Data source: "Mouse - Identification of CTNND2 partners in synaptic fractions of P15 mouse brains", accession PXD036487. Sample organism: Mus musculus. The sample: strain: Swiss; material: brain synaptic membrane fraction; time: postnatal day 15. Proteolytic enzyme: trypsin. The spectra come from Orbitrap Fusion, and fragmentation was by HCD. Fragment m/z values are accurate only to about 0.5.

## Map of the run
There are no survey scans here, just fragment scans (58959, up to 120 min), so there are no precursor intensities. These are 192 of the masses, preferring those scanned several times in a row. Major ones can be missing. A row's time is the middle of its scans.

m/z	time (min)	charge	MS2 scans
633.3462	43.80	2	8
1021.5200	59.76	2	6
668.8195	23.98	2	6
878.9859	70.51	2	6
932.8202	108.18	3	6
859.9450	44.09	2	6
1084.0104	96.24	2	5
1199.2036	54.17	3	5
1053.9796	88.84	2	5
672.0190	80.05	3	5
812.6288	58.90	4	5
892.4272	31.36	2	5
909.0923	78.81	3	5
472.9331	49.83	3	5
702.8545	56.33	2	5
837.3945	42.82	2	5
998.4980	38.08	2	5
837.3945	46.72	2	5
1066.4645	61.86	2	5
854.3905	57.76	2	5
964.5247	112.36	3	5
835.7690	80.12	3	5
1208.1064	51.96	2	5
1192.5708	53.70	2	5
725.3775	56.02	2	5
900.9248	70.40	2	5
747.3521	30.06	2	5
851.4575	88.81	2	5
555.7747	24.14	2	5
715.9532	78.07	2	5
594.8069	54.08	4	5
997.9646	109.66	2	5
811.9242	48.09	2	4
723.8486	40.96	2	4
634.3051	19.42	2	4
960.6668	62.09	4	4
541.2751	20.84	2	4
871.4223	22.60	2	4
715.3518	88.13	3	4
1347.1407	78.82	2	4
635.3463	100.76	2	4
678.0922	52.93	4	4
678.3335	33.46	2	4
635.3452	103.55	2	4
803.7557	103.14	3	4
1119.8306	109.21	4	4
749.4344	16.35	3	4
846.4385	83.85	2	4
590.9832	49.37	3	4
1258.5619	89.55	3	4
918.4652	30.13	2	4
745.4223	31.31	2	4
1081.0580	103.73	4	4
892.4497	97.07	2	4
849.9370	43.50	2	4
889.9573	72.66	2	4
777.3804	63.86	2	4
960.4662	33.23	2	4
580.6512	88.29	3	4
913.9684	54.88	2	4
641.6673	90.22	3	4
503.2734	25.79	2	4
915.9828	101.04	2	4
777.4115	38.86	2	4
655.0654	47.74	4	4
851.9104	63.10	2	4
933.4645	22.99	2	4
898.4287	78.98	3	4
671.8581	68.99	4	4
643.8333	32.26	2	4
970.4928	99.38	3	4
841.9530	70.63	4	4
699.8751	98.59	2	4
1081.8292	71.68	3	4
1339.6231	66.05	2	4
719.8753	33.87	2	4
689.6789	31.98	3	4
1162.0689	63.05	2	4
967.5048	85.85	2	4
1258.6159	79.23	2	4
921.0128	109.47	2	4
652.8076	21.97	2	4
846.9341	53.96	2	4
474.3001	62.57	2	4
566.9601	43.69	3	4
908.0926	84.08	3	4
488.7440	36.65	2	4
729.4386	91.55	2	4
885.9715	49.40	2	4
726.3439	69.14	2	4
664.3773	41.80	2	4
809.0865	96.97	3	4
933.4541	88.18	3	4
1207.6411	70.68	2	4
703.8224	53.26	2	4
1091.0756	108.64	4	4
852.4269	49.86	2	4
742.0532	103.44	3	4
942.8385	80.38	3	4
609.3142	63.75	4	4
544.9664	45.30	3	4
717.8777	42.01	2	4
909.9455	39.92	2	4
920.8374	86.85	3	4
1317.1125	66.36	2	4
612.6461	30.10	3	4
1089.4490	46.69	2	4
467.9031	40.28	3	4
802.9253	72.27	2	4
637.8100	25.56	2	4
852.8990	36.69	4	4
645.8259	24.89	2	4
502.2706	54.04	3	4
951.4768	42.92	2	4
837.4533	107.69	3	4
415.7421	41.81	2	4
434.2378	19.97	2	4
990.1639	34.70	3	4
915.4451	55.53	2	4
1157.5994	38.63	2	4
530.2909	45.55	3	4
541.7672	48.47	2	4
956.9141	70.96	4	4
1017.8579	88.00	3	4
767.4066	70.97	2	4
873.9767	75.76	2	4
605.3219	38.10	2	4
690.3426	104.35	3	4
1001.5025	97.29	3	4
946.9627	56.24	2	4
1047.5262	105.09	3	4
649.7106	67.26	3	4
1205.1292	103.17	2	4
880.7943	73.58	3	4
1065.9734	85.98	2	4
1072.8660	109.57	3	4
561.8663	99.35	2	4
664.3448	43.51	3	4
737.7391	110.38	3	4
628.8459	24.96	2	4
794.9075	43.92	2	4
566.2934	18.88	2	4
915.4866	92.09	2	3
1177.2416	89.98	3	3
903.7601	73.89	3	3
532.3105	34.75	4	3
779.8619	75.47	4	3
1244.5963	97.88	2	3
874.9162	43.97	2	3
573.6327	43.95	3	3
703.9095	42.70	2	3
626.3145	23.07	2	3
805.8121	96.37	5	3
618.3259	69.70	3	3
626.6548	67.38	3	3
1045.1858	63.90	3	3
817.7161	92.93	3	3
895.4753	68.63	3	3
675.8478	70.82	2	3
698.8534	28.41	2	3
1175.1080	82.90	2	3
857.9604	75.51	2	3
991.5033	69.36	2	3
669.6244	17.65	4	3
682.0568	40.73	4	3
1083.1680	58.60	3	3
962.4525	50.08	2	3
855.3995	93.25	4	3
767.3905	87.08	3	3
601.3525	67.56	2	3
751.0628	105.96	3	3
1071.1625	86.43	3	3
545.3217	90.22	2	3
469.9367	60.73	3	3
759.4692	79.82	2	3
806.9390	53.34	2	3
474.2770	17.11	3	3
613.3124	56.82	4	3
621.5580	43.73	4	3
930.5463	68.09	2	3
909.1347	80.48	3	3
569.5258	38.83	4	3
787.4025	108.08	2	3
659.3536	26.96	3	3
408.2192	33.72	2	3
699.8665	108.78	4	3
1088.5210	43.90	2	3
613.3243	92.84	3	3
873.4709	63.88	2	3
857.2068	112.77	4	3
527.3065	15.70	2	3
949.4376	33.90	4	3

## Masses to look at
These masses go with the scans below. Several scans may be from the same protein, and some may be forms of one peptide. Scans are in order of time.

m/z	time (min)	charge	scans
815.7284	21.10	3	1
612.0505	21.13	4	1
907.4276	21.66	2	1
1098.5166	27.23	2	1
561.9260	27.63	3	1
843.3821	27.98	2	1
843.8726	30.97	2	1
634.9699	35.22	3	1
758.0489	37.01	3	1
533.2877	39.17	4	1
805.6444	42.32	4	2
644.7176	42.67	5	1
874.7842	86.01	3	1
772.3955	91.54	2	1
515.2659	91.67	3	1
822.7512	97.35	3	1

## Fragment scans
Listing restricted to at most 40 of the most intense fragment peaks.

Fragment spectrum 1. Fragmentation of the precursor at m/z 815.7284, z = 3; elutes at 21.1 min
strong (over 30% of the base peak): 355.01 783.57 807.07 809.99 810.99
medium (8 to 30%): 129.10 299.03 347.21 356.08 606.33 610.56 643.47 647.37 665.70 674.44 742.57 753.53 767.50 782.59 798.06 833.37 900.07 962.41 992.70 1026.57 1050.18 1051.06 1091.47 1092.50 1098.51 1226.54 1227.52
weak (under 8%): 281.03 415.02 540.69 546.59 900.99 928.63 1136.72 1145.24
Interpreted peaks: 129.10 a1 | 347.21 y3 | 540.69 b10-H2O++ | 546.59 y9++ | 610.56 y10++ | 647.37 y6 | 674.44 y11++ | 742.57 b13++ | 782.59 y13++ | 798.06 b14-H2O++ | 807.07 b14++ | 809.99 precursor-H2O+++ | 833.37 y7 | 900.07 b15++ | 928.63 b16++ | 962.41 y8 | 992.70 b17++ | 1050.18 b18++ | 1091.47 y9 | 1092.50 y9 M+1 | 1098.51 b10 | 1145.24 y20++ | 1226.54 b11 | 1227.52 b11 M+1
Leading candidate: RPQANSVESEQKEEWGKDTAR
Confidence in the match: very high, 99%
Protein: Serine/threonine-protein kinase MARK1 (Mark1, Q8VHJ5)

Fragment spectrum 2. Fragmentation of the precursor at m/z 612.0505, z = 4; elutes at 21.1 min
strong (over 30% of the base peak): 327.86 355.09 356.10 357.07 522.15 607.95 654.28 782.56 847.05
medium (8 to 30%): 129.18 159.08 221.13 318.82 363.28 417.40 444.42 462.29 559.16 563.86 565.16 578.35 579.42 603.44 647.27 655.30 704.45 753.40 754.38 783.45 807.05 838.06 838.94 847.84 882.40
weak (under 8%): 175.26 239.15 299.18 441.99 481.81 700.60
The same neutral mass as scan 1, in a different charge state and at about the same time. Recurring here: scan 1's b14++, y6 and y13++.
Interpreted peaks: 129.18 a1 | 159.08 imm. W | 175.26 y1 | 327.86 b6++ | 417.40 y7++ | 441.99 b8++ | 462.29 y4 | 481.81 y8++ | 522.15 y13+++ | 565.16 y14+++ | 647.27 y6 | 654.28 b6 | 655.30 b6 M+1 | 700.60 b18+++ | 753.40 b7 | 754.38 b7 M+1 | 782.56 y13++ | 807.05 b14++ | 838.06 y14-H2O++ | 847.05 y14++ | 882.40 b8
Leading candidate: RPQANSVESEQKEEWGKDTAR
Confidence in the match: high, 90%
Protein: Serine/threonine-protein kinase MARK1 (Mark1, Q8VHJ5)

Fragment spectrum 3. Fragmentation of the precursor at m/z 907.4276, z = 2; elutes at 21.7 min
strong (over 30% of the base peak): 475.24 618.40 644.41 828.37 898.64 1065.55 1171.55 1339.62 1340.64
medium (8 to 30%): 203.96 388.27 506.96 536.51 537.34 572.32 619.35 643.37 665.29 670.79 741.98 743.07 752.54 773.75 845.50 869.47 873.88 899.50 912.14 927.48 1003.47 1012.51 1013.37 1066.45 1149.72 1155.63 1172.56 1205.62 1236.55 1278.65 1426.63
Interpreted peaks: 388.27 b4 | 475.24 b5 | 572.32 b6 | 665.29 y7 | 670.79 y13++ | 828.37 y8 | 869.47 b9-H2O | 898.64 precursor-H2O++ | 927.48 y9 | 1155.63 y11 | 1236.55 b12 | 1339.62 y13 | 1340.64 y13 M+1 | 1426.63 y14
Leading candidate: KSTASPSNNVYSGGSMAR
Confidence in the match: very high, 99%
Protein: Serine/threonine-protein kinase MARK1 (Mark1, Q8VHJ5)

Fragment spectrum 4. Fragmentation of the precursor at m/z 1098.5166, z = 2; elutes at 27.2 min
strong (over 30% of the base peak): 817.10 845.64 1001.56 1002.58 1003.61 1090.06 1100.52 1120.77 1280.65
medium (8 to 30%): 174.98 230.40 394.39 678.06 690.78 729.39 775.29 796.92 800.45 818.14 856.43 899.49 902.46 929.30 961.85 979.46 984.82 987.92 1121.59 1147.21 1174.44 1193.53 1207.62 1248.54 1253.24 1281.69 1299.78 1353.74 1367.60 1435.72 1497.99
Interpreted peaks: 174.98 y1 | 729.39 y7 | 817.10 y16++ | 845.64 y17++ | 899.49 b10-NH3 | 902.46 y18++ | 1100.52 b12 | 1280.65 y12 | 1281.69 y12 M+1 | 1367.60 y13
Leading candidate: SAAYNGPPASPSHETGAFAHAR
Confidence in the match: high, 90%
Protein: Serine/threonine-protein kinase MARK1 (Mark1, Q8VHJ5)

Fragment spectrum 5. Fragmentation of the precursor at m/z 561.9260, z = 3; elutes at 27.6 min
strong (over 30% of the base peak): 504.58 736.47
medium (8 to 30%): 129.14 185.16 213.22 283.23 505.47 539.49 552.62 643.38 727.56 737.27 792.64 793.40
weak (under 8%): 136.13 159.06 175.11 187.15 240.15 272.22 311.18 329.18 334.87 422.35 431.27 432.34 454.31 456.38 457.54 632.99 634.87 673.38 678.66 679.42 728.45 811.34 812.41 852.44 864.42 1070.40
Interpreted peaks: 136.13 imm. Y | 175.11 y1 | 185.16 a2 | 213.22 b2 | 432.34 y3 | 643.38 y10++ | 727.56 y12-H2O++ | 736.47 y12++ | 792.64 y13++ | 852.44 y6 | 1070.40 y8
Leading candidate: VLDANTCDYEQKER
Confidence in the match: very high, 99%
Protein: Serine/threonine-protein kinase MARK1 (Mark1, Q8VHJ5)

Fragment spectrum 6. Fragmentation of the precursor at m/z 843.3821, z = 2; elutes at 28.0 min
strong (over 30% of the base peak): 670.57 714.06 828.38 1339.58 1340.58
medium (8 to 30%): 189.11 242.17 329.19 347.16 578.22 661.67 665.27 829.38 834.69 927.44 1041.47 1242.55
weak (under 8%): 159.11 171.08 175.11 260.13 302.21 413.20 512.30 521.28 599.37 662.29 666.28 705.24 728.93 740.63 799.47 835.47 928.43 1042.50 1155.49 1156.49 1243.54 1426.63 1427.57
Compared with scan 3, this peptide measures about 128.09 Da lighter. Shared peaks include scan 3's y7, y8, y9, y11, y13, y13++ and y14. Shifted by that mass: scan 3's b4 to 260.13 (b3 here), b5 to 347.16 (b4 here).
Interpreted peaks: 171.08 b2-H2O | 175.11 y1 | 189.11 b2 | 242.17 b3-H2O | 260.13 b3 | 329.19 b4-H2O | 347.16 b4 | 512.30 y10-H2O++ | 521.28 y5 | 578.22 y6 | 665.27 y7 | 666.28 y7 M+1 | 670.57 y13++ | 714.06 y14++ | 828.38 y8 | 829.38 y8 M+1 | 834.69 precursor-H2O++ | 927.44 y9 | 928.43 y9 M+1 | 1041.47 y10 | 1042.50 y10 M+1 | 1155.49 y11 | 1156.49 y11 M+1 | 1242.55 y12 | 1243.54 y12 M+1 | 1339.58 y13 | 1340.58 y13 M+1 | 1426.63 y14 | 1427.57 y14 M+1
Leading candidate: STASPSNNVYSGGSMAR
Confidence in the match: very high, 99%
Protein: Serine/threonine-protein kinase MARK1 (Mark1, Q8VHJ5)

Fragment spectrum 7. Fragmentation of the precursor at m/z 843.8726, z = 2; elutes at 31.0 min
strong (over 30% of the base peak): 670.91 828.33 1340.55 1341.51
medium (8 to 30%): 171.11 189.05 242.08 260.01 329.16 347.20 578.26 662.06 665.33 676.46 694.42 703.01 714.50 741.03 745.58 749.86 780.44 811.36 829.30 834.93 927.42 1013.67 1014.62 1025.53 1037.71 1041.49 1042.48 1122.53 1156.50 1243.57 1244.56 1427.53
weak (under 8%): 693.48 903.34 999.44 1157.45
Compared with scan 6, this peptide measures about 0.98 Da heavier. Recurring here: that scan's b4, y6, y7, y8, y9, y10, y13++ and y14++.
Interpreted peaks: 171.11 b2-H2O | 189.05 b2 | 242.08 b3-H2O | 260.01 b3 | 329.16 b4-H2O | 347.20 b4 | 578.26 y6 | 665.33 y7 | 670.91 y13++ | 714.50 y14++ | 741.03 y15-H2O++ | 749.86 y15++ | 811.36 y8-NH3 | 828.33 y8 | 829.30 y8 M+1 | 834.93 precursor-H2O++ | 927.42 y9 | 1041.49 y10 | 1042.48 y10 M+1 | 1156.50 y11 | 1157.45 y11 M+1 | 1243.57 y12 | 1340.55 y13 | 1341.51 y13 M+1 | 1427.53 y14
Leading candidate: STASPSN[Deamidated]NVYSGGSMAR
Confidence in the match: low, 55%
Could also be: STASPSNN[Deamidated]VYSGGSMAR [low, 40%]
The peaks do not settle the modification site.
Protein: Serine/threonine-protein kinase MARK1 (Mark1, Q8VHJ5)

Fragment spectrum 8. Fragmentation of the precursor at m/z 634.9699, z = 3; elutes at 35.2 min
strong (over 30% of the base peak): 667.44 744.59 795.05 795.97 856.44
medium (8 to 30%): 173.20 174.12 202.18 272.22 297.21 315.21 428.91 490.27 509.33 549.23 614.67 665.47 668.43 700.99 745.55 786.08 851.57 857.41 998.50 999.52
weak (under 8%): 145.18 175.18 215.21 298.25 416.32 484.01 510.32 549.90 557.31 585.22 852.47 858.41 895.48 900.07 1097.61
Interpreted peaks: 202.18 b2 | 297.21 b3-H2O | 315.21 b3 | 416.32 b4 | 428.91 y7++ | 509.33 y4 | 510.32 y4 M+1 | 614.67 y10++ | 665.47 y11++ | 700.99 y12++ | 744.59 y13++ | 786.08 y14-H2O++ | 795.05 y14++ | 851.57 y15++ | 856.44 y7 | 857.41 y7 M+1
Leading candidate: NSITSATDEQPHIGNYR
Confidence in the match: very high, 99%
Protein: Serine/threonine-protein kinase MARK1 (Mark1, Q8VHJ5)

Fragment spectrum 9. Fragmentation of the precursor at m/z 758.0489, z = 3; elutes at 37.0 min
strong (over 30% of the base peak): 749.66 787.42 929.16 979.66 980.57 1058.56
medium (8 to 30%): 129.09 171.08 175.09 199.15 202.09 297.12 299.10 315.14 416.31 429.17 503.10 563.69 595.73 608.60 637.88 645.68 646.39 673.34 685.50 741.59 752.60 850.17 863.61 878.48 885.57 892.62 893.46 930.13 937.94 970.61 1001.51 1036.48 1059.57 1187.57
Against scan 8, the neutral mass is about 369.24 Da heavier. Recurring here: that scan's b2, b3 and b4. Moved by the same mass, divided by the ion's charge: that scan's y4 to 878.48 (y7 here), y11++ to 850.17 (y14++ here), y12++ to 885.57 (y15++ here), y13++ to 929.16 (y16++ here), y14++ to 979.66 (y17++ here).
Interpreted peaks: 129.09 y1-H2O | 202.09 b2 | 297.12 b3-H2O | 315.14 b3 | 416.31 b4 | 503.10 b5 | 563.69 b11-H2O++ | 850.17 y14++ | 878.48 y7 | 885.57 y15++ | 929.16 y16++ | 970.61 y17-H2O++ | 979.66 y17++ | 1036.48 y18++
Leading candidate: NSITSATDEQPHIGNYRLQK
Confidence in the match: high, 90%
Protein: Serine/threonine-protein kinase MARK1 (Mark1, Q8VHJ5)

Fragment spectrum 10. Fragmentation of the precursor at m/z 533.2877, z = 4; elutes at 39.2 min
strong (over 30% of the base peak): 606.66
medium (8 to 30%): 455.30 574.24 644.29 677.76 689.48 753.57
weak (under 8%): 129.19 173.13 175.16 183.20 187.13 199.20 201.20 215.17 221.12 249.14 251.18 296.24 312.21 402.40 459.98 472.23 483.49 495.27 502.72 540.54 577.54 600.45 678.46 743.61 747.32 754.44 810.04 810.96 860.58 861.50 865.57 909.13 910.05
Interpreted peaks: 173.13 a2 | 175.16 y1 | 183.20 b2-H2O | 201.20 b2 | 296.24 b3-H2O | 540.54 y15+++ | 574.24 y16+++ | 606.66 y17+++ or b12++ | 644.29 y18+++ | 677.76 y19+++ | 689.48 y13++ | 753.57 b7 or y14++ | 810.04 y15++ | 860.58 y16++ | 909.13 y17++
Leading candidate: VTLPTIKDGSEAYRPGAAQR
Confidence in the match: very high, 99%
Protein: Serine/threonine-protein kinase MARK1 (Mark1, Q8VHJ5)

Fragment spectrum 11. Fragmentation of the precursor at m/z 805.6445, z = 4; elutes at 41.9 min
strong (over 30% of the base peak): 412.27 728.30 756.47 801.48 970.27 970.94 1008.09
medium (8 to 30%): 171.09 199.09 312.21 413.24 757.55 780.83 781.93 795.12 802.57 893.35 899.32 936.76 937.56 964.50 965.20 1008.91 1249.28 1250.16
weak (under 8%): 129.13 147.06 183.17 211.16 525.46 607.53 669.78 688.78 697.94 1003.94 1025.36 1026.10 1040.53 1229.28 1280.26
Interpreted peaks: 129.13 y1-H2O | 147.06 y1 | 171.09 a2 | 199.09 b2 | 312.21 b3 | 412.27 y4 | 413.24 y4 M+1 | 525.46 y5 | 607.53 y11++ | 669.78 b18+++ | 688.78 b19+++ | 801.48 precursor-H2O++++ | 899.32 b24+++ | 936.76 b25+++ | 937.56 b17-H2O++ | 970.27 y26+++ | 1003.94 b18++ | 1008.09 y27+++ | 1025.36 b28+++ | 1229.28 b22++ | 1249.28 y22++
Leading candidate: TPLPTVNERDTENHTSVDGYTETHIPPAK
Confidence in the match: very high, 99%
Protein: Serine/threonine-protein kinase MARK1 (Mark1, Q8VHJ5)

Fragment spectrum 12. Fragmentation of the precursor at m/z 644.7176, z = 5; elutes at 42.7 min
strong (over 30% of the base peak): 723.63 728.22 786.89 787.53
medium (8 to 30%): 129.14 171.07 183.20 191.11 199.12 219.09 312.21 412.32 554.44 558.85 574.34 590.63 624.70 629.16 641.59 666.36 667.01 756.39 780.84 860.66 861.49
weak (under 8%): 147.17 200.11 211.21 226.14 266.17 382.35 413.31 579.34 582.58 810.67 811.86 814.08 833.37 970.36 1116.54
The same neutral mass as scan 11, in a different charge state. Shared peaks include that scan's b2, b3, y1, y4 and y26+++.
Interpreted peaks: 129.14 y1-H2O | 147.17 y1 | 171.07 a2 | 199.12 b2 | 312.21 b3 | 382.35 y7++ | 412.32 y4 | 413.31 y4 M+1 | 666.36 y18+++ | 723.63 b7 | 833.37 y22+++ | 970.36 y26+++
Leading candidate: TPLPTVNERDTENHTSVDGYTETHIPPAK
Confidence in the match: high, 90%
Protein: Serine/threonine-protein kinase MARK1 (Mark1, Q8VHJ5)

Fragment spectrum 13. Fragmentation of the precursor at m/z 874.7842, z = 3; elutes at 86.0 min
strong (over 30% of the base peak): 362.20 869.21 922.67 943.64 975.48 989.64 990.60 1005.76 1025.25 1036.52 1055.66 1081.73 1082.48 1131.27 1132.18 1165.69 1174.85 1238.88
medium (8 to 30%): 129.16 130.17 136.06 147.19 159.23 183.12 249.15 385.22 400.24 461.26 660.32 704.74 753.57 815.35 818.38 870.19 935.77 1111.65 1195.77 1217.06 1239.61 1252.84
Interpreted peaks: 129.16 a1 or y1-H2O | 136.06 b2++ | 147.19 y1 | 362.20 y3 | 385.22 b3 | 461.26 y4 | 660.32 b17+++ | 818.38 b14++ | 869.21 precursor-H2O+++ | 989.64 b17++ | 1025.25 b18++ | 1081.73 b19++ | 1131.27 b20++ | 1165.69 b21-H2O++ | 1174.85 b21++ | 1238.88 b22++
Leading candidate: RIDIMVTMGFARDEINDALVSQK
Confidence in the match: high, 90%
Protein: Serine/threonine-protein kinase MARK1 (Mark1, Q8VHJ5)

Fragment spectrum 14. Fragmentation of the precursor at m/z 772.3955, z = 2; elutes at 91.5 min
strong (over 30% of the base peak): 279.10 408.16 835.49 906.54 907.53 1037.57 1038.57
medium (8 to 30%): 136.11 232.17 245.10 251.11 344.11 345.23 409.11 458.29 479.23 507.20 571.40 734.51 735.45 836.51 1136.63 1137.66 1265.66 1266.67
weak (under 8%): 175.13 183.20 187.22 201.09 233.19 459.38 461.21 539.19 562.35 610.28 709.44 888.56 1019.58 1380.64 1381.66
Interpreted peaks: 175.13 y1 | 232.17 y2 | 251.11 a2 | 279.10 b2 | 345.23 y3 | 408.16 b3 | 409.11 b3 M+1 | 458.29 y4 | 459.38 y4 M+1 | 479.23 a4 | 507.20 b4 | 571.40 y5 | 610.28 a5 | 709.44 b6 | 734.51 y6 | 735.45 y6 M+1 | 835.49 y7 | 836.51 y7 M+1 | 888.56 y8-H2O | 906.54 y8 | 907.53 y8 M+1 | 1019.58 y9-H2O | 1037.57 y9 | 1038.57 y9 M+1 | 1136.63 y10 | 1137.66 y10 M+1 | 1265.66 y11 | 1266.67 y11 M+1 | 1380.64 y12 | 1381.66 y12 M+1
Leading candidate: YDEVMATYILLGR
Confidence in the match: very high, 99%
Protein: Serine/threonine-protein kinase MARK1 (Mark1, Q8VHJ5)

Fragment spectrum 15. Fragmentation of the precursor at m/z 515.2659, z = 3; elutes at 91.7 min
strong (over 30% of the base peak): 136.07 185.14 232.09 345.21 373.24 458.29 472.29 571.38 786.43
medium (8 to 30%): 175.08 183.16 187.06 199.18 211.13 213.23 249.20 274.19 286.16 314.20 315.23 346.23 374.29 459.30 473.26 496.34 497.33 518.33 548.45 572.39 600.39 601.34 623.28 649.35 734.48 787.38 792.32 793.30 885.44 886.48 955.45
Same neutral mass as scan 14, in a different charge state and at about the same time. Recurring here: scan 14's y1, y2, y3, y4, y5 and y6.
Interpreted peaks: 136.07 imm. Y | 175.08 y1 | 232.09 y2 | 286.16 y5++ | 345.21 y3 | 458.29 y4 | 459.30 y4 M+1 | 571.38 y5 | 572.39 y5 M+1 | 600.39 b10++ | 734.48 y6 | 792.32 b7-H2O
Leading candidate: YDEVMATYILLGR
Confidence in the match: very high, 99%
Protein: Serine/threonine-protein kinase MARK1 (Mark1, Q8VHJ5)

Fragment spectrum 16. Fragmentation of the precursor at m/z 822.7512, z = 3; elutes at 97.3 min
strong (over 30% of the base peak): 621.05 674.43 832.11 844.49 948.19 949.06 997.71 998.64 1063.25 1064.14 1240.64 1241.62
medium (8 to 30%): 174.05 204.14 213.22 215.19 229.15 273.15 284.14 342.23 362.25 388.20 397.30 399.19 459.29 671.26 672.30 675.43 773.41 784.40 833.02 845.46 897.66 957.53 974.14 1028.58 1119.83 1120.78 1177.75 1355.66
Interpreted peaks: 229.15 b2 | 342.23 b3 | 362.25 y3 | 832.11 y15++ | 897.66 y16++ | 948.19 y17++ | 997.71 y18++ | 1063.25 y19++ | 1119.83 y20++
Leading candidate: IDIMVTMGFARDEINDALVSQK
Confidence in the match: high, 90%
Protein: Serine/threonine-protein kinase MARK1 (Mark1, Q8VHJ5)

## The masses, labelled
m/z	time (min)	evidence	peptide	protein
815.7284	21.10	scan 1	RPQANSVESEQKEEWGKDTAR	Mark1
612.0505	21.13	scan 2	RPQANSVESEQKEEWGKDTAR	Mark1
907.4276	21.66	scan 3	KSTASPSNNVYSGGSMAR	Mark1
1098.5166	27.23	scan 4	SAAYNGPPASPSHETGAFAHAR	Mark1
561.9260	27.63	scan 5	VLDANTCDYEQKER	Mark1
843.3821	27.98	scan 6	STASPSNNVYSGGSMAR	Mark1
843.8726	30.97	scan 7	STASPSN[Deamidated]NVYSGGSMAR (site uncertain)	Mark1
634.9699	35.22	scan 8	NSITSATDEQPHIGNYR	Mark1
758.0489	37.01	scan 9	NSITSATDEQPHIGNYRLQK	Mark1
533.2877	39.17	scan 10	VTLPTIKDGSEAYRPGAAQR	Mark1
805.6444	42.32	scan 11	TPLPTVNERDTENHTSVDGYTETHIPPAK	Mark1
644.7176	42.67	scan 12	TPLPTVNERDTENHTSVDGYTETHIPPAK	Mark1
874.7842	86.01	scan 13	RIDIMVTMGFARDEINDALVSQK	Mark1
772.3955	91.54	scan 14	YDEVMATYILLGR	Mark1
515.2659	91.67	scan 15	YDEVMATYILLGR	Mark1
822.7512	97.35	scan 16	IDIMVTMGFARDEINDALVSQK	Mark1

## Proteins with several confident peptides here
- Scans 1, 2, 3, 4, 5, 6, 7, 8, 9, 10, 11, 12, 13, 14, 15 and 16: 12 peptides of Serine/threonine-protein kinase MARK1 (Mark1, Q8VHJ5). These scans cover residues 5-33, 45-64, 335-370, 439-459, 484-501, 564-583, 624-645 and 724-737 of its 795 residues.